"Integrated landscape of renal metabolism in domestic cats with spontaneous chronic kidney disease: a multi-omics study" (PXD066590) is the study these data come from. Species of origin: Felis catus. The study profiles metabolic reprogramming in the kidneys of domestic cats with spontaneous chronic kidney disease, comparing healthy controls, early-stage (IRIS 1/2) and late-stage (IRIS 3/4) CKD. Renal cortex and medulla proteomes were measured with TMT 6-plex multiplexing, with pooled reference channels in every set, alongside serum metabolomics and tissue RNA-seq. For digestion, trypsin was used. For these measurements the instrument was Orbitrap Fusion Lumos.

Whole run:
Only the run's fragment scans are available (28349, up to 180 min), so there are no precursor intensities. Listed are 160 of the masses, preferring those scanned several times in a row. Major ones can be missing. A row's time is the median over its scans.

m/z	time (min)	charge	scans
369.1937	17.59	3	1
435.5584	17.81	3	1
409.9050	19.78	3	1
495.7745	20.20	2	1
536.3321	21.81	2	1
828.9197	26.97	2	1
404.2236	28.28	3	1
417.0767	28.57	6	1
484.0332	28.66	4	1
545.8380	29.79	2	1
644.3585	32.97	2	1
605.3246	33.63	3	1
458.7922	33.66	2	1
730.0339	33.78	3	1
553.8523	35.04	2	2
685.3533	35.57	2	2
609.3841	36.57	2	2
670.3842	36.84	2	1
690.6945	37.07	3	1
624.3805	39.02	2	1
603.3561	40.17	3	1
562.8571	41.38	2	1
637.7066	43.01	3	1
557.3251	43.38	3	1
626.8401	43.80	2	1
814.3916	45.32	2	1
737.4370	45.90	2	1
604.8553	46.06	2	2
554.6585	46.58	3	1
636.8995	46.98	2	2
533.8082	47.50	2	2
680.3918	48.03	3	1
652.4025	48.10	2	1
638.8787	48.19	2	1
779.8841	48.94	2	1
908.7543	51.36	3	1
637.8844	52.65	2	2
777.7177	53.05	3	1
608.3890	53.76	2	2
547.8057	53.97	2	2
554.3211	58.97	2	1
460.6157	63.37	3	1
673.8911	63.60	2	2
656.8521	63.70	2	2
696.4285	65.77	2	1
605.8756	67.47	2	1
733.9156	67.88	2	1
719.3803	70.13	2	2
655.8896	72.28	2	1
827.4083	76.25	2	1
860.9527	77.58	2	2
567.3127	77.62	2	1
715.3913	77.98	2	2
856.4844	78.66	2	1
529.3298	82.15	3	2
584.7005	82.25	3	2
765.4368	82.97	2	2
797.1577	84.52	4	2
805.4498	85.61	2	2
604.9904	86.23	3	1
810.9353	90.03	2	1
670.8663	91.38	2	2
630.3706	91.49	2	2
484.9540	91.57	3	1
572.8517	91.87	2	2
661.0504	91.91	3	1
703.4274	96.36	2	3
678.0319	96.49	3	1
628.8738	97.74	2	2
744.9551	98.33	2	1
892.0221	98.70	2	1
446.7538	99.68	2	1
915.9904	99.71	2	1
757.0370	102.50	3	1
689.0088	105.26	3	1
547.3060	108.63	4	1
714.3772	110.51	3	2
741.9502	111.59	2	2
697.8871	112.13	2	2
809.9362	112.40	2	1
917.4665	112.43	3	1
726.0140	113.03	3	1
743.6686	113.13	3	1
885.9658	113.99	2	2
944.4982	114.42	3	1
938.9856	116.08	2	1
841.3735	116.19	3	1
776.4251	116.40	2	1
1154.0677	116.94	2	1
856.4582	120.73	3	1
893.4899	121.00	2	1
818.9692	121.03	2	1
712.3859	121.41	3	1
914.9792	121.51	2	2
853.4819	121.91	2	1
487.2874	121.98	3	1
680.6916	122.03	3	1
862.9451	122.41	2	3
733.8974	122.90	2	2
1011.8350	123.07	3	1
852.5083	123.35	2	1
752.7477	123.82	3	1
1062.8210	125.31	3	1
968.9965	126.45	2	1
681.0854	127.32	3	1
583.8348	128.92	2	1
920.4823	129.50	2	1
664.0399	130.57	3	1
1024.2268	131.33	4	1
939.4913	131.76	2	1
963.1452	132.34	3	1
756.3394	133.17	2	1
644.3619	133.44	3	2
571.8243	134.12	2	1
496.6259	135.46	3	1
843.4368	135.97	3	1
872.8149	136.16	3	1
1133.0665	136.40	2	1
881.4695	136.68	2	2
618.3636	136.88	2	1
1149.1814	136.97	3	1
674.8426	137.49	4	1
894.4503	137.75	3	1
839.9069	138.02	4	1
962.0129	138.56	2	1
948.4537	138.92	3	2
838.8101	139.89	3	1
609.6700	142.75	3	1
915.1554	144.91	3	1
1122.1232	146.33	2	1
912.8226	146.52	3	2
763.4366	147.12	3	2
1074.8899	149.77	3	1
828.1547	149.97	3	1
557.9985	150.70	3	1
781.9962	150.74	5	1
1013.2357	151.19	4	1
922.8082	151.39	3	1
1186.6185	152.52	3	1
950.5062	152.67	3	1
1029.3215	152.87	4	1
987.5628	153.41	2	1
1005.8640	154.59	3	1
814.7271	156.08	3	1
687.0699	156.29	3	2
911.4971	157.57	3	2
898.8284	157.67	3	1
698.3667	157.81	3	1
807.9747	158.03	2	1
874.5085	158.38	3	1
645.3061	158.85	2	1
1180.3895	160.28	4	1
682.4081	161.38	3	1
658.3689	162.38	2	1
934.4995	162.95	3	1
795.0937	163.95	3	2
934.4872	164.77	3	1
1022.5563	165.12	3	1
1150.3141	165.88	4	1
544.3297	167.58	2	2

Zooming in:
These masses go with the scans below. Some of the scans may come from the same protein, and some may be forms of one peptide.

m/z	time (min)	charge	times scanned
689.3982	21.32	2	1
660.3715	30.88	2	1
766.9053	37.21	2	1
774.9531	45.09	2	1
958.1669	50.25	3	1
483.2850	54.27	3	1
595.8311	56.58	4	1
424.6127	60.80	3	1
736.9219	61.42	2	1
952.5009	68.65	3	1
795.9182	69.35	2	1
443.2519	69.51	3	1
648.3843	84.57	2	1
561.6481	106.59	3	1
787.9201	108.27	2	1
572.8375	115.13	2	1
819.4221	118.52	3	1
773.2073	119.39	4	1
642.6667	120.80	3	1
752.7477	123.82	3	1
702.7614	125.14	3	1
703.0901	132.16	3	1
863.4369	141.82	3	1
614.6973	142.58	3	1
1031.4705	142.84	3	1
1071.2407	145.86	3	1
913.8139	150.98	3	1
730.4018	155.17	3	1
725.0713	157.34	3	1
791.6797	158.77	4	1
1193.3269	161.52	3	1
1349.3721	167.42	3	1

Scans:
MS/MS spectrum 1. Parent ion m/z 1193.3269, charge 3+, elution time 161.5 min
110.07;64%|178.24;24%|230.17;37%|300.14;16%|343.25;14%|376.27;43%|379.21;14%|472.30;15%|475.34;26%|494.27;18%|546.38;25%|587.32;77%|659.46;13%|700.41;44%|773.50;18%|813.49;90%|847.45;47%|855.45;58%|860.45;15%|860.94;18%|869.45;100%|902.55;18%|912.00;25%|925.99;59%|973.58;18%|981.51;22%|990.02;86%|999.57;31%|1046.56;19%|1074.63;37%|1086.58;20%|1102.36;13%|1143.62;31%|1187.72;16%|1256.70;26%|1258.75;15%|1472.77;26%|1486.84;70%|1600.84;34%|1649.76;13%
Sequences that fit:
* (tmt)-LEDILWSGLTDQHIQLPMAITAENLAVK(tmt) 99%
Assigned peaks: y(1) = 376.27, y(2) = 475.34, y(3) = 546.38, y(4) = 659.46, y(5) = 773.50, y(6) = 902.55, y(7) = 973.58, y(8) = 1074.63, y(9) = 1187.72, y(10) = 1258.75, y(12) = 1486.84, b(1) = 343.25, b(2) = 472.30, b(3) = 587.32, b(4) = 700.41, b(5) = 813.49, b(6) = 999.57, b(8) = 1143.62, b(9) = 1256.70, b(11) = 1472.77, b(12) = 1600.84, b(13)²⁺ = 869.45, b(14)²⁺ = 925.99, b(15)²⁺ = 990.02, b(16)²⁺ = 1046.56, b(13)-H2O²⁺ = 860.45, b(13)-NH3²⁺ = 860.94, b(15)-NH3²⁺ = 981.51, int(PMA) = 300.14, int(QHI) = 379.21, imm H = 110.07, whole tag = 230.17

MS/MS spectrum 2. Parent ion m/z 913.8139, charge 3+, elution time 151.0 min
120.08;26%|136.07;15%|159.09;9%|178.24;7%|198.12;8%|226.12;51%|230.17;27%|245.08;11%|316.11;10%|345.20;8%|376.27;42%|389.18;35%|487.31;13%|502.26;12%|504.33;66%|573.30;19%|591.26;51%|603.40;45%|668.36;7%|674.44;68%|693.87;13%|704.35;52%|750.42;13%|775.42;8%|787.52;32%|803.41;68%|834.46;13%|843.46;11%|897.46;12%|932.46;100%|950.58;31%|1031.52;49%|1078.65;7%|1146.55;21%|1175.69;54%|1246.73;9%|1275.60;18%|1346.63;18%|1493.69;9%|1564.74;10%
Sequences that fit:
* (tmt)-DMDLVEVN(deam)EAFAPQYLAVQK(tmt) 99%
Assigned peaks: y(1) = 376.27, y(2) = 504.33, y(3) = 603.40, y(4) = 674.44, y(5) = 787.52, y(6) = 950.58, y(7) = 1078.65, y(8) = 1175.69, y(9) = 1246.73, b(1) = 345.20, b(3) = 591.26, b(4) = 704.35, b(5) = 803.41, b(6) = 932.46, b(7) = 1031.52, b(8) = 1146.55, b(9) = 1275.60, b(10) = 1346.63, b(11) = 1493.69, b(12) = 1564.74, y(2)-NH3 = 487.31, a(5) = 775.42, int(PQ-CO) = 198.12, int(PQ) = 226.12, int(N(deam)E) = 245.08, int(N(deam)EA) = 316.11, int(PQY) = 389.18, int(PQYL) = 502.26, int(PQYLA) = 573.30, imm F = 120.08, imm Y = 136.07, whole tag = 230.17

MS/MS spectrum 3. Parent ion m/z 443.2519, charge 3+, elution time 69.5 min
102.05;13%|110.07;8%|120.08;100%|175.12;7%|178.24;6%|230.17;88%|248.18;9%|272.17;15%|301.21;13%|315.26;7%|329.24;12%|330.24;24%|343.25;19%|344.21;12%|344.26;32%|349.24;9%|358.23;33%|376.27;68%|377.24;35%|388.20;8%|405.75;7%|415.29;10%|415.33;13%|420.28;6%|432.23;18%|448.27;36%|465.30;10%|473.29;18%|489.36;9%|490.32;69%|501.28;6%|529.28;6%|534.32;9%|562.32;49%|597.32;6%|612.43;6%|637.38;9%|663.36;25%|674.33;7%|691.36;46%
Sequences that fit:
* (tmt)-FANEFNK(tmt) 98%
Assigned peaks: y(1) = 376.27, y(2) = 490.32, y(3) = 637.38, b(1) = 377.24, b(2) = 448.27, b(3) = 562.32, b(4) = 691.36, y(2)-NH3 = 473.29, y(5)-NH3²⁺ = 432.23, b(4)-NH3 = 674.33, a(1) = 349.24, a(2) = 420.28, a(3) = 534.32, a(4) = 663.36, imm E = 102.05, imm F = 120.08, whole tag = 230.17

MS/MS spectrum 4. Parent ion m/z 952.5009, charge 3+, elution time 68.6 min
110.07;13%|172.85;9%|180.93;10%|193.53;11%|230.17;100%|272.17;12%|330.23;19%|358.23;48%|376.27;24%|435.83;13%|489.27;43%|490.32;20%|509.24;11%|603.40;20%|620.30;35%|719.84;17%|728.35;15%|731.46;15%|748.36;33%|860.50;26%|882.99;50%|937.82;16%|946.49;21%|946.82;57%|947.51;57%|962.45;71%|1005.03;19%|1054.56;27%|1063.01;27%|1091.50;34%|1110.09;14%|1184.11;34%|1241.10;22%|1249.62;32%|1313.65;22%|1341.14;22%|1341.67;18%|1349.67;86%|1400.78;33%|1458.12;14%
Sequences that fit:
* (tmt)-QMMQVDEHARPQTTLEQLNK(tmt) 99%
Assigned peaks: y(1) = 376.27, y(2) = 490.32, y(3) = 603.40, y(4) = 731.46, y(5) = 860.50, y(10) = 1400.78, y(13)²⁺ = 882.99, y(14)²⁺ = 947.51, y(15)²⁺ = 1005.03, y(16)²⁺ = 1054.56, y(18)²⁺ = 1184.11, y(19)²⁺ = 1249.62, b(1) = 358.23, b(2) = 489.27, b(3) = 620.30, b(4) = 748.36, b(6) = 962.45, b(7) = 1091.50, b(10)²⁺ = 728.35, b(16)²⁺ = 1063.01, y(17)-NH3²⁺ = 1110.09, b(10)-NH3²⁺ = 719.84, a(1) = 330.23, p-H2O³⁺ = 946.49, p-NH3³⁺ = 946.82, imm H = 110.07, whole tag = 230.17

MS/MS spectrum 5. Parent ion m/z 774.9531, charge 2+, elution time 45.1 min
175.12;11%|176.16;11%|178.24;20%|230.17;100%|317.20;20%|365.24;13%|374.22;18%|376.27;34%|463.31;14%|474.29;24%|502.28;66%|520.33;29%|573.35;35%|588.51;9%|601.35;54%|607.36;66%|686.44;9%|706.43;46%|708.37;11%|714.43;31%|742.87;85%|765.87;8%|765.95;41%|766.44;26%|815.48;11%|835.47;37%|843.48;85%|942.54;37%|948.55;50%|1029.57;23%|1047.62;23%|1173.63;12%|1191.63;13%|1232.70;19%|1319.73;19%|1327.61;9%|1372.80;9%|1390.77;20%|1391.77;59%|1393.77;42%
Sequences that fit:
* (tmt)-SGQVLEVSGSK(tmt) 99%
Assigned peaks: y(1) = 376.27, y(2) = 463.31, y(3) = 520.33, y(4) = 607.36, y(5) = 706.43, y(6) = 835.47, y(7) = 948.55, y(8) = 1047.62, y(10) = 1232.70, b(1) = 317.20, b(2) = 374.22, b(3) = 502.28, b(4) = 601.35, b(5) = 714.43, b(6) = 843.48, b(7) = 942.54, b(8) = 1029.57, b(10) = 1173.63, a(3) = 474.29, a(4) = 573.35, a(5) = 686.44, a(6) = 815.48, p-H2O²⁺ = 765.95, p-NH3²⁺ = 766.44, whole tag = 230.17

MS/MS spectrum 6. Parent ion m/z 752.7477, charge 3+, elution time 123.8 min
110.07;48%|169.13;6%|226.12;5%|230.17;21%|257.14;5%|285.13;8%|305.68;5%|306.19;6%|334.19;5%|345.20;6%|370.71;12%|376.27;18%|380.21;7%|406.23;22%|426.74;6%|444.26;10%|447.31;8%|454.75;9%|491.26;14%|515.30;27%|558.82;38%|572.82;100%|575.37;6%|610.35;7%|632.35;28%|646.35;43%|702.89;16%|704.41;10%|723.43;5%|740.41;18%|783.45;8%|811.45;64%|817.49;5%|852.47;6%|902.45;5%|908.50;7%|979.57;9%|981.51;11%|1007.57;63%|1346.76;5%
Sequences that fit: no peptide assigned
Part of the spectrum fits: (tmt)-HATALEELSEQLEQAK(tmt), charge 3, m/z 752.41; its peaks: y(1) = 376.27, y(2) = 447.31, y(3) = 575.37, b(4) = 610.35, y(4) = 704.41, b(5) = 723.43, b(7) = 981.51

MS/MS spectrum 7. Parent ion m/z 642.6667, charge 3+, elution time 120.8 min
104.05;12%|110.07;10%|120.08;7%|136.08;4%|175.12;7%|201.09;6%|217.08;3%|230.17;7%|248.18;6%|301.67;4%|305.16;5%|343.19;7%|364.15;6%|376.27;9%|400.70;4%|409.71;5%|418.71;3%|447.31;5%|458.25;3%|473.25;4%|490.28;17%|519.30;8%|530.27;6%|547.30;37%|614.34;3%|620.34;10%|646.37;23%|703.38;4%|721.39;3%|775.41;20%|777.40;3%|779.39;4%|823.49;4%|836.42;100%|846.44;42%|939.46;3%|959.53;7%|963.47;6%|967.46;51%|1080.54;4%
Sequences that fit:
* (tmt)-STTTTDMIAEVGPAFR 99%
Assigned peaks: y(1) = 175.12, y(4) = 490.28, y(5) = 547.30, y(6) = 646.37, y(7) = 775.41, y(8) = 846.44, y(9) = 959.53, b(3) = 519.30, b(4) = 620.34, b(5) = 721.39, b(6) = 836.42, b(7) = 967.46, b(8) = 1080.54, y(2)-NH3 = 305.16, y(4)-NH3 = 473.25, y(5)-NH3 = 530.27, b(5)-H2O = 703.38, a(7) = 939.46, int(AE) = 201.09, int(TD) = 217.08, imm M = 104.05, imm F = 120.08, whole tag = 230.17

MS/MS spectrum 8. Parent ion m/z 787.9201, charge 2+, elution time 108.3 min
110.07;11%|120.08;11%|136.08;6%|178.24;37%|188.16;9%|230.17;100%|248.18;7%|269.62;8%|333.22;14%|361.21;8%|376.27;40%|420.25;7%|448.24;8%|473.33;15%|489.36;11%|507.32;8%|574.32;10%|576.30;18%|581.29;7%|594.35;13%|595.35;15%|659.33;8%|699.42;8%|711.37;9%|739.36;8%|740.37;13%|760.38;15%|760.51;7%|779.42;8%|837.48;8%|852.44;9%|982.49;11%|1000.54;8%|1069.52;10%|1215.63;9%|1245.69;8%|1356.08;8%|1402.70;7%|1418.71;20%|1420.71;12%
Sequences that fit:
* (tmt)-MSQYLESMK(tmt) 99%
Assigned peaks: y(1) = 376.27, y(2) = 507.32, y(3) = 594.35, b(1) = 361.21, b(2) = 448.24, b(3) = 576.30, b(4) = 739.36, b(5) = 852.44, a(1) = 333.22, a(2) = 420.25, a(4) = 711.37, imm Y = 136.08, whole tag = 230.17

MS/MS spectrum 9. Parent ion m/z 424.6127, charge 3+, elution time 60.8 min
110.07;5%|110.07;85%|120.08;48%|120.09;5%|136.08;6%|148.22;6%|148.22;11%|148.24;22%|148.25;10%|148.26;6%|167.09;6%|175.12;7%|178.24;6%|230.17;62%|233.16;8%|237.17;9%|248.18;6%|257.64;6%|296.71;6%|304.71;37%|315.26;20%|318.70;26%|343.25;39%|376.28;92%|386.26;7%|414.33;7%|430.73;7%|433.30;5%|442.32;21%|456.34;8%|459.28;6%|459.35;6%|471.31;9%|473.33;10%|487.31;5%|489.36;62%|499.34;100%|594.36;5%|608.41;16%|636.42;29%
Sequences that fit:
* (tmt)-LVGHFIK(tmt) 98%
Assigned peaks: y(1) = 376.28, y(2) = 489.36, y(3) = 636.42, b(1) = 343.25, b(2) = 442.32, b(3) = 499.34, b(4)²⁺ = 318.70, a(1) = 315.26, a(2) = 414.33, imm H = 110.07, imm F = 120.08, whole tag = 230.17

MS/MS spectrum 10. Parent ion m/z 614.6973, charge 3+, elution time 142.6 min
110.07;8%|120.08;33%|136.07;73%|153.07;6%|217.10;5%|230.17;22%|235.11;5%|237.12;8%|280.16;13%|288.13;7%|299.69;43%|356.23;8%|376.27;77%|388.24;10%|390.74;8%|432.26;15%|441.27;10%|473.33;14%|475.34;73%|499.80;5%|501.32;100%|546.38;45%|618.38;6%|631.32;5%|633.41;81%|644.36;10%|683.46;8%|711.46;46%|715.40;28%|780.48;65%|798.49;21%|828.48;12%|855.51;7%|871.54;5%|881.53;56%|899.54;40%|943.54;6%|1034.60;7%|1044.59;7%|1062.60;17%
Sequences that fit:
* (tmt)-TGLPLSTYFSAVK(tmt) 99%
Assigned peaks: y(1) = 376.27, y(2) = 475.34, y(3) = 546.38, y(4) = 633.41, y(5) = 780.48, y(5)²⁺ = 390.74, y(6) = 943.54, y(7) = 1044.59, b(2) = 388.24, b(3) = 501.32, b(5) = 711.46, b(6) = 798.49, b(7) = 899.54, b(8) = 1062.60, b(7)-H2O = 881.53, a(3) = 473.33, a(5) = 683.46, a(7) = 871.54, a(8) = 1034.60, int(FS-H2O) = 217.10, int(FS) = 235.11, imm F = 120.08, imm Y = 136.07, whole tag = 230.17

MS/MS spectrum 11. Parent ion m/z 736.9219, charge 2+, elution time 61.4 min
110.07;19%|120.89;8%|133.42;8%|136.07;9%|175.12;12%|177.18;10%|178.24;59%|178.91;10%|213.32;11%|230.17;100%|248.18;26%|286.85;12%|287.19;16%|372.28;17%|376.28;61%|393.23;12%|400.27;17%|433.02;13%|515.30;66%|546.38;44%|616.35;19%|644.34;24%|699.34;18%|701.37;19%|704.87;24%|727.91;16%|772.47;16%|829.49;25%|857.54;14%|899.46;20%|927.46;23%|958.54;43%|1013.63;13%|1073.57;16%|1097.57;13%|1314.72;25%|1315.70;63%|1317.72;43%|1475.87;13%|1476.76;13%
Sequences that fit:
* (tmt)-GIDEGPEGLK(tmt) 99%
Assigned peaks: y(1) = 376.28, y(3) = 546.38, y(5) = 772.47, y(6) = 829.49, y(7) = 958.54, y(8) = 1073.57, b(1) = 287.19, b(2) = 400.27, b(3) = 515.30, b(4) = 644.34, b(5) = 701.37, b(7) = 927.46, b(9) = 1097.57, a(2) = 372.28, a(4) = 616.35, a(7) = 899.46, p-H2O²⁺ = 727.91, whole tag = 230.17

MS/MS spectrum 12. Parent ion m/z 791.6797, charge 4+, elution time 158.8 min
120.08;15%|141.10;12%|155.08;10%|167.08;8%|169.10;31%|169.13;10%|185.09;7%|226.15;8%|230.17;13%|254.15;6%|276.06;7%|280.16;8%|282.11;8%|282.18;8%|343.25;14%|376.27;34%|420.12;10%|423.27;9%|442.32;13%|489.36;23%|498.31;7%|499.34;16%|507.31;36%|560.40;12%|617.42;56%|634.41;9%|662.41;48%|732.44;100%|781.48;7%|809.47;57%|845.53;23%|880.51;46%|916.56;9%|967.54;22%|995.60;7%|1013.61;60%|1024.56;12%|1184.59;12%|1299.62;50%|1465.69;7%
Sequences that fit:
* (tmt)-IVGYFASGC(cam)DPSIMGIGPVPAIN(deam)GALK(tmt) 99%
Assigned peaks: y(1) = 376.27, y(2) = 489.36, y(3) = 560.40, y(4) = 617.42, y(5) = 732.44, y(6) = 845.53, y(6)²⁺ = 423.27, y(7) = 916.56, y(8) = 1013.61, y(8)²⁺ = 507.31, b(1) = 343.25, b(2) = 442.32, b(3) = 499.34, b(4) = 662.41, b(5) = 809.47, b(6) = 880.51, b(7) = 967.54, b(8) = 1024.56, b(9) = 1184.59, b(10) = 1299.62, b(12)-H2O = 1465.69, a(4) = 634.41, a(5) = 781.48, int(PA-CO) = 141.10, int(GP) = 155.08, int(PS-H2O) = 167.08, int(PA) = 169.10, int(PS) = 185.09, int(GPV) = 254.15, int(C(cam)D) = 276.06, int(PAI) = 282.18, int(SGC(cam)D) = 420.12, imm F = 120.08, whole tag = 230.17

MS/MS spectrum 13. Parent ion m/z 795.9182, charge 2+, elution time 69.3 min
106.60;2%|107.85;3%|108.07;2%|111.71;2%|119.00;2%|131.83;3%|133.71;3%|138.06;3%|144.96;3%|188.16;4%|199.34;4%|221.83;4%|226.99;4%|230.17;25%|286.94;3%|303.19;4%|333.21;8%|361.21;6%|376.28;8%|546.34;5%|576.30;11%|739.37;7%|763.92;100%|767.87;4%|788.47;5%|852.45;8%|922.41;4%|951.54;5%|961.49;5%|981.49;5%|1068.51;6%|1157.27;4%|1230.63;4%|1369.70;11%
Compared with scan 8, the neutral mass is about 16.00 Da heavier. Shared peaks include scan 8's b(1), b(3), b(4), b(5) and y(1).
Sequences that fit:
* (tmt)-MSQYLESM(ox)K(tmt) 99%
Assigned peaks: y(1) = 376.28, y(8) = 1230.63, b(1) = 361.21, b(3) = 576.30, b(4) = 739.37, b(5) = 852.45, b(6) = 981.49, b(7) = 1068.51, y(3)-CH4SO = 546.34, y(5)-CH4SO = 788.47, y(6)-CH4SO = 951.54, a(1) = 333.21, p-CH4SO²⁺ = 763.92, whole tag = 230.17

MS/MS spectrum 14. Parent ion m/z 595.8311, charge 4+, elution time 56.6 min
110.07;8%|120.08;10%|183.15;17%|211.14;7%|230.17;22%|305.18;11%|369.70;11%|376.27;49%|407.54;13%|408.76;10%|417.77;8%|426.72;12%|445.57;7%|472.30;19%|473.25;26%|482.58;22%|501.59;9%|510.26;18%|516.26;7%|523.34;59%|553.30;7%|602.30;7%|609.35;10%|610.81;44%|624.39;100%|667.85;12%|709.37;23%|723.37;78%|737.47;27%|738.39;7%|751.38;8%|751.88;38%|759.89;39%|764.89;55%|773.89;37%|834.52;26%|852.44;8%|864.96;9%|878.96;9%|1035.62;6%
Sequences that fit:
* (tmt)-LEHENPRDPQTPLTFK(tmt) 99%
Assigned peaks: y(1) = 376.27, y(2) = 523.34, y(3) = 624.39, y(4) = 737.47, y(5) = 834.52, y(5)²⁺ = 417.77, b(2) = 472.30, b(3) = 609.35, b(3)²⁺ = 305.18, b(4) = 738.39, b(4)²⁺ = 369.70, b(5) = 852.44, b(5)²⁺ = 426.72, b(7)²⁺ = 553.30, b(8)²⁺ = 610.81, b(8)³⁺ = 407.54, b(10)²⁺ = 723.37, b(10)³⁺ = 482.58, b(11)²⁺ = 773.89, b(11)³⁺ = 516.26, b(13)²⁺ = 878.96, y(5)-H2O²⁺ = 408.76, b(8)-NH3²⁺ = 602.30, b(11)-H2O²⁺ = 764.89, int(PL-CO) = 183.15, int(PL) = 211.14, imm H = 110.07, imm F = 120.08, whole tag = 230.17

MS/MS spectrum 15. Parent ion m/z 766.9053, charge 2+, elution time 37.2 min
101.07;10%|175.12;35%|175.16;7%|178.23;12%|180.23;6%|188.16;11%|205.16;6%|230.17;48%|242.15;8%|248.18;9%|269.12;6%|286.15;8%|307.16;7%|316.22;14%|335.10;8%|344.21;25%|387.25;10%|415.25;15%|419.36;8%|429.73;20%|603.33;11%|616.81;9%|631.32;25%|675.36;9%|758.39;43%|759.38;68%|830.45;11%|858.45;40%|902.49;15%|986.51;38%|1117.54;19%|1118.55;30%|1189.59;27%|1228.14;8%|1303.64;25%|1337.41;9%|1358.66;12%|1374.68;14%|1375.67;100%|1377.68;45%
Sequences that fit:
* (tmt)-NASEQVQMLQR 99%
Assigned peaks: y(1) = 175.12, y(5) = 675.36, y(7) = 902.49, y(9) = 1118.55, y(10) = 1189.59, b(1) = 344.21, b(2) = 415.25, b(4) = 631.32, b(5) = 759.38, b(6) = 858.45, b(7) = 986.51, b(8) = 1117.54, y(2)-NH3 = 286.15, a(1) = 316.22, a(2) = 387.25, a(4) = 603.33, a(6) = 830.45, p-NH3²⁺ = 758.39, int(LQ) = 242.15, imm Q = 101.07, whole tag = 230.17

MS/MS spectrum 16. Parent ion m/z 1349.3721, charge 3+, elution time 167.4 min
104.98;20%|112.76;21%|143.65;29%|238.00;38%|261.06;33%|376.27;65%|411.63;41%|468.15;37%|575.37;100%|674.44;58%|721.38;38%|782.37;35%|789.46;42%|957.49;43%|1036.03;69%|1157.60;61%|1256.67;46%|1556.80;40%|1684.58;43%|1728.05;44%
Sequences that fit:
* (tmt)-YFVSSGSVTVNADSSVQLLAEEAVTLDMLDVGAAK(tmt) as its M+1 isotope 60%
* none of these 40%
Assigned peaks: y(1) = 376.27, y(4) = 575.37, y(5) = 674.44, y(6) = 789.46, b(7) = 957.49, b(9) = 1157.60, b(10) = 1256.67

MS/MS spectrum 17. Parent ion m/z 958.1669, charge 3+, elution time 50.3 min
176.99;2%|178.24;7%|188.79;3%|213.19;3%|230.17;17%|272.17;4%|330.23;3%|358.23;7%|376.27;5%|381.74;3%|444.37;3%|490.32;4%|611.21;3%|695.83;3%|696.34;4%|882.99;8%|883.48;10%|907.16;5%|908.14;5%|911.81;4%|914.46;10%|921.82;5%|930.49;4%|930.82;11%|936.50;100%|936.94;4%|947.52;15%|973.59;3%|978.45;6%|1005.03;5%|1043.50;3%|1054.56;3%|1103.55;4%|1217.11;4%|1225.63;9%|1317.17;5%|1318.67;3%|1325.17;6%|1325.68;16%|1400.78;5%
Sequences that fit:
* (tmt)-QMM(ox)QVDEHARPQTTLEQLNK(tmt) as its M+1 isotope 50%
* (tmt)-QM(ox)MQVDEHARPQTTLEQLNK(tmt) as its M+1 isotope 40%
Assigned peaks, taking the likeliest candidate: y(1) = 376.27, y(2) = 490.32, y(6) = 973.59, y(10) = 1400.78, y(13)²⁺ = 882.99, y(14)²⁺ = 947.52, y(15)²⁺ = 1005.03, y(16)²⁺ = 1054.56, b(1) = 358.23, b(6) = 978.45, b(6)-CH4SO = 914.46, b(7)-CH4SO = 1043.50, a(1) = 330.23, p-CH4SO³⁺ = 936.50, whole tag = 230.17

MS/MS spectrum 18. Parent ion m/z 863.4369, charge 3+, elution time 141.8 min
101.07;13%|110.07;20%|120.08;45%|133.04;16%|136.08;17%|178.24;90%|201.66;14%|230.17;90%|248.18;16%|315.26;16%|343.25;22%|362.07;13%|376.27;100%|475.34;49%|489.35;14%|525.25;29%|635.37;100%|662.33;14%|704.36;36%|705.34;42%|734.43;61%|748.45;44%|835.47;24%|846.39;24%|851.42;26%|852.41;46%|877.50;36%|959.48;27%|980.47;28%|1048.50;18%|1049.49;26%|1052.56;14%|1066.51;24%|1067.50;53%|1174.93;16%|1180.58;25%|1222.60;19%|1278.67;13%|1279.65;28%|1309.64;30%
Sequences that fit:
* (tmt)-LC(cam)GSGFQ(deam)SIVSGC(cam)QEIC(cam)VK(tmt) 90%
Assigned peaks: y(1) = 376.27, y(2) = 475.34, y(3) = 635.37, y(4) = 748.45, y(5) = 877.50, y(8) = 1222.60, y(9) = 1309.64, b(1) = 343.25, b(5) = 704.36, b(6) = 851.42, b(7) = 980.47, b(8) = 1067.50, b(9) = 1180.58, b(10) = 1279.65, b(8)-H2O = 1049.49, a(1) = 315.26, imm Q = 101.07, imm F = 120.08, imm C(cam) = 133.04, whole tag = 230.17

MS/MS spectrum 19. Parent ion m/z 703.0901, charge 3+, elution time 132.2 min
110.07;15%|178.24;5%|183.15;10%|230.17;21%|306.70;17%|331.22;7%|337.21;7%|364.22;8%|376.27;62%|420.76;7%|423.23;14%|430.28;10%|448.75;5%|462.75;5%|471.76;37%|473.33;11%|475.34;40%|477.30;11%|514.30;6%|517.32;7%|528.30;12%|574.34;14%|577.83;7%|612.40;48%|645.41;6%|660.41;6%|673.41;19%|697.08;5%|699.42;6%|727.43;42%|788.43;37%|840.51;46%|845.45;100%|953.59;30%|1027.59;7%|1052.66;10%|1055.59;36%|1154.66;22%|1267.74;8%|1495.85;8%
Sequences that fit:
* (tmt)-TVSGVN(deam)GPLVILDHVK(tmt) 99%
Assigned peaks: y(1) = 376.27, y(2) = 475.34, y(3) = 612.40, y(3)²⁺ = 306.70, y(4) = 727.43, y(4)²⁺ = 364.22, y(5) = 840.51, y(5)²⁺ = 420.76, y(6) = 953.59, y(6)²⁺ = 477.30, y(7) = 1052.66, y(10)²⁺ = 660.41, b(1) = 331.22, b(2) = 430.28, b(3) = 517.32, b(4) = 574.34, b(5) = 673.41, b(6) = 788.43, b(7) = 845.45, b(9) = 1055.59, b(10) = 1154.66, b(11) = 1267.74, b(13) = 1495.85, a(5) = 645.41, a(9) = 1027.59, p-H2O³⁺ = 697.08, imm H = 110.07, whole tag = 230.17

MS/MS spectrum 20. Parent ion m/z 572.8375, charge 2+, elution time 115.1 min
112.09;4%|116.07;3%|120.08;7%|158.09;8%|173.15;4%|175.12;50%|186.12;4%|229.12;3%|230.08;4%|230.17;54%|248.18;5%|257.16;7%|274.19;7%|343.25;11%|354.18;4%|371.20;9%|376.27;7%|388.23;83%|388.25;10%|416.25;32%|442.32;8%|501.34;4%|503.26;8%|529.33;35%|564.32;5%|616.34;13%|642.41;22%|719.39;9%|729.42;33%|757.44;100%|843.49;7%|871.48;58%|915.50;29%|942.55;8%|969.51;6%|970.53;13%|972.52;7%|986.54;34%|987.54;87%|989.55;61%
Sequences that fit:
* (tmt)-WLLDNVR 99%
Assigned peaks: y(1) = 175.12, y(2) = 274.19, y(3) = 388.23, y(4) = 503.26, y(5) = 616.34, y(6) = 729.42, b(1) = 416.25, b(2) = 529.33, b(3) = 642.41, b(4) = 757.44, b(5) = 871.48, y(1)-NH3 = 158.09, y(2)-NH3 = 257.16, y(3)-NH3 = 371.20, a(1) = 388.25, a(2) = 501.34, a(5) = 843.49, p-NH3²⁺ = 564.32, int(LD) = 229.12, int(DN) = 230.08, imm R-NH3 = 112.09, whole tag = 230.17

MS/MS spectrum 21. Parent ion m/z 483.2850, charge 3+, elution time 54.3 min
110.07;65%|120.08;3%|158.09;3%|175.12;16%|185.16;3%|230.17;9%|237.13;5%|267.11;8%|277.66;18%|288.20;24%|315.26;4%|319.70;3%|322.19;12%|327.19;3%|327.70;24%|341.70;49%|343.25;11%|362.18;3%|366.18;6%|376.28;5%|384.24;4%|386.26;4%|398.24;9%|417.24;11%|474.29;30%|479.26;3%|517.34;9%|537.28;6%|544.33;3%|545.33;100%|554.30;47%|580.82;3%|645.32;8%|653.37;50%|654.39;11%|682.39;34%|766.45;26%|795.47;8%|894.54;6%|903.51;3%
Sequences that fit:
* (tmt)-IMAHLVHELR 99%
Assigned peaks: y(1) = 175.12, y(2) = 288.20, y(3) = 417.24, y(4) = 554.30, y(4)²⁺ = 277.66, y(5) = 653.37, y(5)²⁺ = 327.19, y(6) = 766.45, y(7) = 903.51, b(1) = 343.25, b(2) = 474.29, b(3) = 545.33, b(4) = 682.39, b(4)²⁺ = 341.70, b(5) = 795.47, b(5)²⁺ = 398.24, b(6) = 894.54, b(8)²⁺ = 580.82, y(1)-NH3 = 158.09, y(4)-NH3 = 537.28, a(1) = 315.26, a(3) = 517.34, a(4) = 654.39, int(VH) = 237.13, int(HE) = 267.11, int(AHL) = 322.19, int(VHE) = 366.18, int(LVHE) = 479.26, imm H = 110.07, whole tag = 230.17

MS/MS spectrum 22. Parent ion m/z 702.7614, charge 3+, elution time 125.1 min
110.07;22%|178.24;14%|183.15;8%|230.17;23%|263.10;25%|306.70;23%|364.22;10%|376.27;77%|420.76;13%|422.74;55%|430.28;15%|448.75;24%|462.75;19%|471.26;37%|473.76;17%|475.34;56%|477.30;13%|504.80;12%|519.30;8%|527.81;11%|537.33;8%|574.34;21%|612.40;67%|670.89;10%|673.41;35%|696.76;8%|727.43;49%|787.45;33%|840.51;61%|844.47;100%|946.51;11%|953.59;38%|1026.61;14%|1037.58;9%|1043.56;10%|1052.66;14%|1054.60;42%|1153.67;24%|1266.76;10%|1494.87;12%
Relative to scan 19, this peptide measures about 0.99 Da lighter. Recurring here: that scan's y(3)²⁺, y(4), y(4)²⁺, y(5), y(5)²⁺, y(6), y(6)²⁺ and y(7). Shifted by that mass: scan 19's b(6) to 787.45, b(7) to 844.47, b(9) to 1054.60, b(10) to 1153.67, b(11) to 1266.76.
Sequences that fit:
* (tmt)-TVSGVNGPLVILDHVK(tmt) 99%
Assigned peaks: y(1) = 376.27, y(2) = 475.34, y(3) = 612.40, y(3)²⁺ = 306.70, y(4) = 727.43, y(4)²⁺ = 364.22, y(5) = 840.51, y(5)²⁺ = 420.76, y(6) = 953.59, y(6)²⁺ = 477.30, y(7) = 1052.66, b(2) = 430.28, b(4) = 574.34, b(5) = 673.41, b(6) = 787.45, b(7) = 844.47, b(9) = 1054.60, b(10) = 1153.67, b(11) = 1266.76, b(13) = 1494.87, b(9)-NH3 = 1037.58, a(9) = 1026.61, p-H2O³⁺ = 696.76, imm H = 110.07, whole tag = 230.17

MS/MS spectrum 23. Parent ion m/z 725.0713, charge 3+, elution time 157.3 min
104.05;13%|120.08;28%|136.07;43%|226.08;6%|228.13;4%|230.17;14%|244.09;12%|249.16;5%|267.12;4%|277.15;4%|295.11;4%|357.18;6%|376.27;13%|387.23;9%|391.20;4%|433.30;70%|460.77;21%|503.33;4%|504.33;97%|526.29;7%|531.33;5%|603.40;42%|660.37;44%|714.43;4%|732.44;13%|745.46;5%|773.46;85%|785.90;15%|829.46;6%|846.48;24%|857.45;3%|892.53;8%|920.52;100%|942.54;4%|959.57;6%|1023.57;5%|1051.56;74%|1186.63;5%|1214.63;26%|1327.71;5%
Sequences that fit:
* (tmt)-TSLELFMYLNEVAGK(tmt) 99%
Assigned peaks: y(1) = 376.27, y(2) = 433.30, y(3) = 504.33, y(4) = 603.40, y(5) = 732.44, y(6) = 846.48, y(7) = 959.57, b(3) = 531.33, b(4) = 660.37, b(5) = 773.46, b(6) = 920.52, b(7) = 1051.56, b(8) = 1214.63, b(9) = 1327.71, y(5)-H2O = 714.43, y(6)-NH3 = 829.46, y(7)-NH3 = 942.54, a(3) = 503.33, a(5) = 745.46, a(6) = 892.53, a(7) = 1023.57, a(8) = 1186.63, int(NE-H2O) = 226.08, int(LN) = 228.13, int(NE) = 244.09, int(YL-CO) = 249.16, int(MY-CO) = 267.12, int(YL) = 277.15, int(MY) = 295.11, int(LNE) = 357.18, int(YLN) = 391.20, imm M = 104.05, imm F = 120.08, imm Y = 136.07, whole tag = 230.17

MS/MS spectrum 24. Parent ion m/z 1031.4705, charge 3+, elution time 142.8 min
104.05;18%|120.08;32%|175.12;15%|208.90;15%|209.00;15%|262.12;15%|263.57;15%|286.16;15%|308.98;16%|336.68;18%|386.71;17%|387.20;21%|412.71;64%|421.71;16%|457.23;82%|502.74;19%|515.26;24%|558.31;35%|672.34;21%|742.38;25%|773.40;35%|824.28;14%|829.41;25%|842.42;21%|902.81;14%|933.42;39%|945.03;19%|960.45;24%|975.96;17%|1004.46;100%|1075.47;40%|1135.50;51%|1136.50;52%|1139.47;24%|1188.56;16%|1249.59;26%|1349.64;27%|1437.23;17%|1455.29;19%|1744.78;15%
Sequences that fit:
* (tmt)-EAQNTC(cam)AMLTTFNEIDM(ox)SNIQEMR 60%
* (tmt)-EAQNTC(cam)AMLTTFNEIDMSNIQEM(ox)R 25%
Assigned peaks, taking the likeliest candidate: y(1) = 175.12, y(9) = 1139.47, b(3) = 558.31, b(4) = 672.34, b(5) = 773.40, b(6) = 933.42, b(7) = 1004.46, b(8) = 1135.50, b(10) = 1349.64, y(8)-CH4SO = 960.45, y(9)-CH4SO = 1075.47, y(10)-CH4SO = 1188.56, imm M = 104.05, imm F = 120.08, b(8) isotope = 1136.50

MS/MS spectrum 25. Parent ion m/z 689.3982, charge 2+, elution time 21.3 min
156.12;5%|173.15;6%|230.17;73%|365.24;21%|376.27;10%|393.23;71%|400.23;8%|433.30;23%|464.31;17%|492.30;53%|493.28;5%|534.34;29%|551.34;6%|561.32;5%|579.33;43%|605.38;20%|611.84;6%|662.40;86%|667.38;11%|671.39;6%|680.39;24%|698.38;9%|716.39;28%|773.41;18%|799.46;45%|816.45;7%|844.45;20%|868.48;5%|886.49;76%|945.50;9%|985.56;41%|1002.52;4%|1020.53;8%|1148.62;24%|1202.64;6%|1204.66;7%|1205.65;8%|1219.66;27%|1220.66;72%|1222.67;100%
Sequences that fit:
* (tmt)-YVSHGATGK(tmt) 99%
Assigned peaks: y(1) = 376.27, y(2) = 433.30, y(3) = 534.34, y(4) = 605.38, y(5) = 662.40, y(6) = 799.46, y(6)²⁺ = 400.23, y(7) = 886.49, y(8) = 985.56, y(8)²⁺ = 493.28, b(1) = 393.23, b(2) = 492.30, b(3) = 579.33, b(4) = 716.39, b(5) = 773.41, b(6) = 844.45, b(7) = 945.50, b(8) = 1002.52, y(7)-H2O = 868.48, b(3)-H2O = 561.32, b(4)-H2O = 698.38, a(1) = 365.24, a(2) = 464.31, a(3) = 551.34, a(6) = 816.45, p-H2O²⁺ = 680.39, whole tag = 230.17

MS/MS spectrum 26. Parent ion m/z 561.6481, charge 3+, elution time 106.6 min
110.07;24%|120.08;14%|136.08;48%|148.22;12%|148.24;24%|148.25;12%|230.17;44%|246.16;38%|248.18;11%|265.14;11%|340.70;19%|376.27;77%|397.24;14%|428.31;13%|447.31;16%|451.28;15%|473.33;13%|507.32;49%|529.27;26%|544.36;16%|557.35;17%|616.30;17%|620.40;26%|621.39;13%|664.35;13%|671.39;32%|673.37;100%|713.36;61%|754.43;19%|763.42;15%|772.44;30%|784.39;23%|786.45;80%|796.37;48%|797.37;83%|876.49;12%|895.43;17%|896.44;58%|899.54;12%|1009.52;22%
Sequences that fit:
* (tmt)-NTLDLIAPSPADAR 99%
Assigned peaks: y(2) = 246.16, y(5) = 529.27, y(5)²⁺ = 265.14, y(6) = 616.30, y(7) = 713.36, y(8) = 784.39, b(4) = 673.37, b(5) = 786.45, b(6) = 899.54, whole tag = 230.17

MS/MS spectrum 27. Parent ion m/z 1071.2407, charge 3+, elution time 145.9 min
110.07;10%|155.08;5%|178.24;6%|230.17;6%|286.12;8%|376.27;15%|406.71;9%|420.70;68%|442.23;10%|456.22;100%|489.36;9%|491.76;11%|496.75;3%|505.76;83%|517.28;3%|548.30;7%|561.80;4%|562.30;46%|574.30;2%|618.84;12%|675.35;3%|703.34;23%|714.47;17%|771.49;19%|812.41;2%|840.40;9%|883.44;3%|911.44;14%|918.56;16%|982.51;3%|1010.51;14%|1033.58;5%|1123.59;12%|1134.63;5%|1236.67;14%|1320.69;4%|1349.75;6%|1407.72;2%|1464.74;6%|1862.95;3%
Sequences that fit:
* (tmt)-TGEGEHAVLLLPGMLGSGETDFGPQIK(tmt) 99%
Assigned peaks: y(1) = 376.27, y(2) = 489.36, y(4) = 714.47, y(5) = 771.49, y(6) = 918.56, y(7) = 1033.58, y(8) = 1134.63, y(10) = 1320.69, y(11) = 1407.72, y(12) = 1464.74, y(15)²⁺ = 883.44, y(16) = 1862.95, b(3) = 517.28, b(4) = 574.30, b(5) = 703.34, b(6) = 840.40, b(6)²⁺ = 420.70, b(7) = 911.44, b(7)²⁺ = 456.22, b(8) = 1010.51, b(8)²⁺ = 505.76, b(9) = 1123.59, b(9)²⁺ = 562.30, b(10) = 1236.67, b(10)²⁺ = 618.84, b(11) = 1349.75, b(8)-H2O²⁺ = 496.75, a(5) = 675.35, a(6) = 812.41, a(8) = 982.51, int(PG) = 155.08, int(PGM) = 286.12, imm H = 110.07, whole tag = 230.17

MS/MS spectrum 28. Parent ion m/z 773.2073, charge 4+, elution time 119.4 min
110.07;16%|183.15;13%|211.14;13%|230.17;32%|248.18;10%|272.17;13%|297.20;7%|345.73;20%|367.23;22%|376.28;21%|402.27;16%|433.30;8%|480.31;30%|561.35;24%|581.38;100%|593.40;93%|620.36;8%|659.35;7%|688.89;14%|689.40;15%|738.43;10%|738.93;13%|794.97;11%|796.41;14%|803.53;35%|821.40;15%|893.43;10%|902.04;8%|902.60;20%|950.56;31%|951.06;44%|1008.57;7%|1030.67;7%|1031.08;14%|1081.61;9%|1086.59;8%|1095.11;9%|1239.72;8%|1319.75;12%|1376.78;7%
Sequences that fit:
* (tmt)-HLLPLVQC(cam)PTLIVHGEK(tmt)DPLVPR 99%
Assigned peaks: y(2) = 272.17, y(5) = 581.38, y(9) = 1239.72, y(9)²⁺ = 620.36, y(10) = 1376.78, y(10)²⁺ = 688.89, y(11)²⁺ = 738.43, y(12)²⁺ = 794.97, y(14)²⁺ = 902.04, y(15)²⁺ = 950.56, b(1) = 367.23, b(2) = 480.31, b(3) = 593.40, b(3)²⁺ = 297.20, b(4)²⁺ = 345.73, b(5) = 803.53, b(5)²⁺ = 402.27, b(6) = 902.60, int(LP-CO) = 183.15, int(LP) = 211.14, int(GEK(tmt)D) = 659.35, imm H = 110.07, whole tag = 230.17, y(10)²⁺ isotope = 689.40, y(11)²⁺ isotope = 738.93, y(15)²⁺ isotope = 951.06

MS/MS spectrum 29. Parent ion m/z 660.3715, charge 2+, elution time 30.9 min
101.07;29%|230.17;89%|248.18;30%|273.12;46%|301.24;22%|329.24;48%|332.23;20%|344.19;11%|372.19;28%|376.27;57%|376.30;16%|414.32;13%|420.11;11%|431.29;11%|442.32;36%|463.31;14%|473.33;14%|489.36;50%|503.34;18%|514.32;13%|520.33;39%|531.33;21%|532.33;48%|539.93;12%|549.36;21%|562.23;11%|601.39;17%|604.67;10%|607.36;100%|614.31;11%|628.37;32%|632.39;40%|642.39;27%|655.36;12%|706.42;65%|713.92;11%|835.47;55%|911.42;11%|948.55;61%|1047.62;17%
Relative to scan 5, the neutral mass is about 229.16 Da lighter. Shared peaks include that scan's y(1), y(2), y(3), y(4), y(5), y(6), y(7) and y(8). Moved by the same mass: that scan's b(3) to 273.12, b(4) to 372.19, b(6) to 614.31.
Sequences that fit:
* SGQVLEVSGSK(tmt) 99%
Assigned peaks: y(1) = 376.27, y(2) = 463.31, y(3) = 520.33, y(4) = 607.36, y(5) = 706.42, y(6) = 835.47, y(7) = 948.55, y(8) = 1047.62, b(3) = 273.12, b(4) = 372.19, b(6) = 614.31, a(4) = 344.19, imm Q = 101.07, whole tag = 230.17

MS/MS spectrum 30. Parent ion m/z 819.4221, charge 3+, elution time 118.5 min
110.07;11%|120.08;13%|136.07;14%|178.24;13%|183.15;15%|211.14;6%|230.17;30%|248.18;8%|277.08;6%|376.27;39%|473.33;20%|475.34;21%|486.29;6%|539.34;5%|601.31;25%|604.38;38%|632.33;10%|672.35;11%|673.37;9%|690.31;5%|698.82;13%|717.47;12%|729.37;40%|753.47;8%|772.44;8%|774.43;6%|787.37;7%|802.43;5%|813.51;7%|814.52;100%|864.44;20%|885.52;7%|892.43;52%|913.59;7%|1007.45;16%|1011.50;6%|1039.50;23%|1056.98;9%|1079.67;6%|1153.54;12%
Sequences that fit:
* (tmt)-AANDAGYFNNEM(ox)VPIEVK(tmt) 99%
Assigned peaks: y(1) = 376.27, y(2) = 475.34, y(3) = 604.38, y(4) = 717.47, y(5) = 814.52, y(6) = 913.59, y(12)²⁺ = 864.44, b(3) = 486.29, b(4) = 601.31, b(5) = 672.35, b(6) = 729.37, b(7) = 892.43, b(8) = 1039.50, b(9) = 1153.54, a(8) = 1011.50, int(PI-CO) = 183.15, int(PI) = 211.14, int(EM(ox)) = 277.08, imm F = 120.08, imm Y = 136.07, whole tag = 230.17

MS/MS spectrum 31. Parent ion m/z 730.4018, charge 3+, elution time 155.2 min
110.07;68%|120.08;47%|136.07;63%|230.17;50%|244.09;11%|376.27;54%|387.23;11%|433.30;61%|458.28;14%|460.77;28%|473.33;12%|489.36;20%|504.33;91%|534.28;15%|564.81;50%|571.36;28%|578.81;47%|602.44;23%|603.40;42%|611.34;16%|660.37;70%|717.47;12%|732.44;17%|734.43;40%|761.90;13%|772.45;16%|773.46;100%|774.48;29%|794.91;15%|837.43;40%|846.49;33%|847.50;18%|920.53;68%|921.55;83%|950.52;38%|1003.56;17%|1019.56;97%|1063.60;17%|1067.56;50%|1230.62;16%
Compared with scan 23, the neutral mass is about 15.99 Da heavier. Shared peaks include that scan's b(5), b(6), y(1), y(2), y(3), y(4), y(5) and y(6). Moved by the same mass: scan 23's b(7) to 1067.56, b(8) to 1230.62.
Sequences that fit:
* (tmt)-TSLELFM(ox)YLNEVAGK(tmt) 99%
Assigned peaks: y(1) = 376.27, y(2) = 433.30, y(3) = 504.33, y(4) = 603.40, y(5) = 732.44, y(6) = 846.49, b(4) = 660.37, b(5) = 773.46, b(6) = 920.53, b(7) = 1067.56, b(8) = 1230.62, b(7)-CH4SO = 1003.56, int(NE) = 244.09, imm F = 120.08, imm Y = 136.07, whole tag = 230.17

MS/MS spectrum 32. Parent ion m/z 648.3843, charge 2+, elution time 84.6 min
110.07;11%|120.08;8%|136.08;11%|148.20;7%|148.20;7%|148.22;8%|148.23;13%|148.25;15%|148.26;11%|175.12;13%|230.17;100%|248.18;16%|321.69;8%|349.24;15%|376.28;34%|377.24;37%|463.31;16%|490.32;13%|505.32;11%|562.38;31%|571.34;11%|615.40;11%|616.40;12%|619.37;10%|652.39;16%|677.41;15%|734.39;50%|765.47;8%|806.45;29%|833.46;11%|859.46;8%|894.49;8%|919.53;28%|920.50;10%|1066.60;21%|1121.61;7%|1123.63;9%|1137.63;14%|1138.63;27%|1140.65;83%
Sequences that fit:
* (tmt)-FIEDVSK(tmt) 99%
Assigned peaks: y(1) = 376.28, y(2) = 463.31, y(3) = 562.38, y(4) = 677.41, y(5) = 806.45, y(6) = 919.53, b(1) = 377.24, b(2) = 490.32, b(3) = 619.37, b(4) = 734.39, b(5) = 833.46, b(6) = 920.50, a(1) = 349.24, imm F = 120.08, whole tag = 230.17

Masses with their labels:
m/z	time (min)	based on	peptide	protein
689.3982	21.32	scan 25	(tmt)-YVSHGATGK(tmt)	ASS1
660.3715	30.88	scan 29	SGQVLEVSGSK(tmt)	PGM1
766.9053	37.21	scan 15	(tmt)-NASEQVQMLQR	KHK
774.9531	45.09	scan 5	(tmt)-SGQVLEVSGSK(tmt)	PGM1
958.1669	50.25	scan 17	(tmt)-QMM(ox)QVDEHARPQTTLEQLNK(tmt) as its M+1 isotope (site uncertain)	ACAA2
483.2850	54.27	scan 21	(tmt)-IMAHLVHELR	ACAA2
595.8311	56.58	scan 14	(tmt)-LEHENPRDPQTPLTFK(tmt)	PITRM1
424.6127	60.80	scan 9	(tmt)-LVGHFIK(tmt)	UPP1
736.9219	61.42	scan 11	(tmt)-GIDEGPEGLK(tmt)	GPD1L
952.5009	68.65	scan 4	(tmt)-QMMQVDEHARPQTTLEQLNK(tmt)	ACAA2
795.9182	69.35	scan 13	(tmt)-MSQYLESM(ox)K(tmt)	CYB5R3
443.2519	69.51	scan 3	(tmt)-FANEFNK(tmt)	BPHL
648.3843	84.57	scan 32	(tmt)-FIEDVSK(tmt)	ASS1
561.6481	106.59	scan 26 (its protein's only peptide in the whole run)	(tmt)-NTLDLIAPSPADAR	PLCD1 (rests on one peptide)
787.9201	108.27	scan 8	(tmt)-MSQYLESMK(tmt)	CYB5R3
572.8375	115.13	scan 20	(tmt)-WLLDNVR	glycerol kinase (A0ABI7YSC8)
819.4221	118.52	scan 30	(tmt)-AANDAGYFNNEM(ox)VPIEVK(tmt)	ACAA2
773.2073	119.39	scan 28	(tmt)-HLLPLVQC(cam)PTLIVHGEK(tmt)DPLVPR	BPHL
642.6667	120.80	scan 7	(tmt)-STTTTDMIAEVGPAFR	CARKD
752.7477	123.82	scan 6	unlabelled	-
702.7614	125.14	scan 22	(tmt)-TVSGVNGPLVILDHVK(tmt)	PGM1
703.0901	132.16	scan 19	(tmt)-TVSGVN(deam)GPLVILDHVK(tmt)	PGM1
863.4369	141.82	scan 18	(tmt)-LC(cam)GSGFQ(deam)SIVSGC(cam)QEIC(cam)VK(tmt)	ACAA2
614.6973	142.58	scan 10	(tmt)-TGLPLSTYFSAVK(tmt)	glycerol kinase (A0ABI7YSC8)
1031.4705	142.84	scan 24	(tmt)-EAQNTC(cam)AMLTTFNEIDM(ox)SNIQEMR (site uncertain)	DLST
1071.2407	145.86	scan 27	(tmt)-TGEGEHAVLLLPGMLGSGETDFGPQIK(tmt)	BPHL
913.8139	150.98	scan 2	(tmt)-DMDLVEVN(deam)EAFAPQYLAVQK(tmt)	ACAA2
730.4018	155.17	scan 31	(tmt)-TSLELFM(ox)YLNEVAGK(tmt)	ASS1
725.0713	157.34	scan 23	(tmt)-TSLELFMYLNEVAGK(tmt)	ASS1
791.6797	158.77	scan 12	(tmt)-IVGYFASGC(cam)DPSIMGIGPVPAIN(deam)GALK(tmt)	ACAA2
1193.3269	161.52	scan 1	(tmt)-LEDILWSGLTDQHIQLPMAITAENLAVK(tmt)	ACAA2
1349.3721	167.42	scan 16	(tmt)-YFVSSGSVTVNADSSVQLLAEEAVTLDMLDVGAAK(tmt) as its M+1 isotope (uncertain)	ATP5F1D, if the peptide is right

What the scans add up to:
- Scans 1, 2, 4, 12, 17, 18, 21 and 30: 7 peptides of Acetyl-CoA acyltransferase 2 (ACAA2, A0ABI7Y556). These scans cover residues 91-109, 144-171, 192-209, 215-234, 279-305, 313-332 and 361-370 of its 397 residues.
- Scans 3, 27 and 28: 3 peptides of AB hydrolase-1 domain-containing protein (BPHL, A0ABI7ZMW6). These scans cover residues 56-82, 227-249 and 278-284 of its 291 residues.
- Scans 5, 19, 22 and 29: 2 peptides of V-type proton ATPase subunit B, brain isoform (PGM1, A0ABI7ZMF7). These scans cover residues 207-222 and 241-251 of its 669 residues.
- Scans 10 and 20: 2 peptides of glycerol kinase (GK, A0ABI7YSC8). These scans cover residues 169-181 and 184-190 of its 613 residues.
- Scans 23, 25, 31 and 32: 3 peptides of argininosuccinate synthase (ASS1, A0ABI7Y4R5). These scans cover residues 111-117, 164-172 and 297-311 of its 463 residues.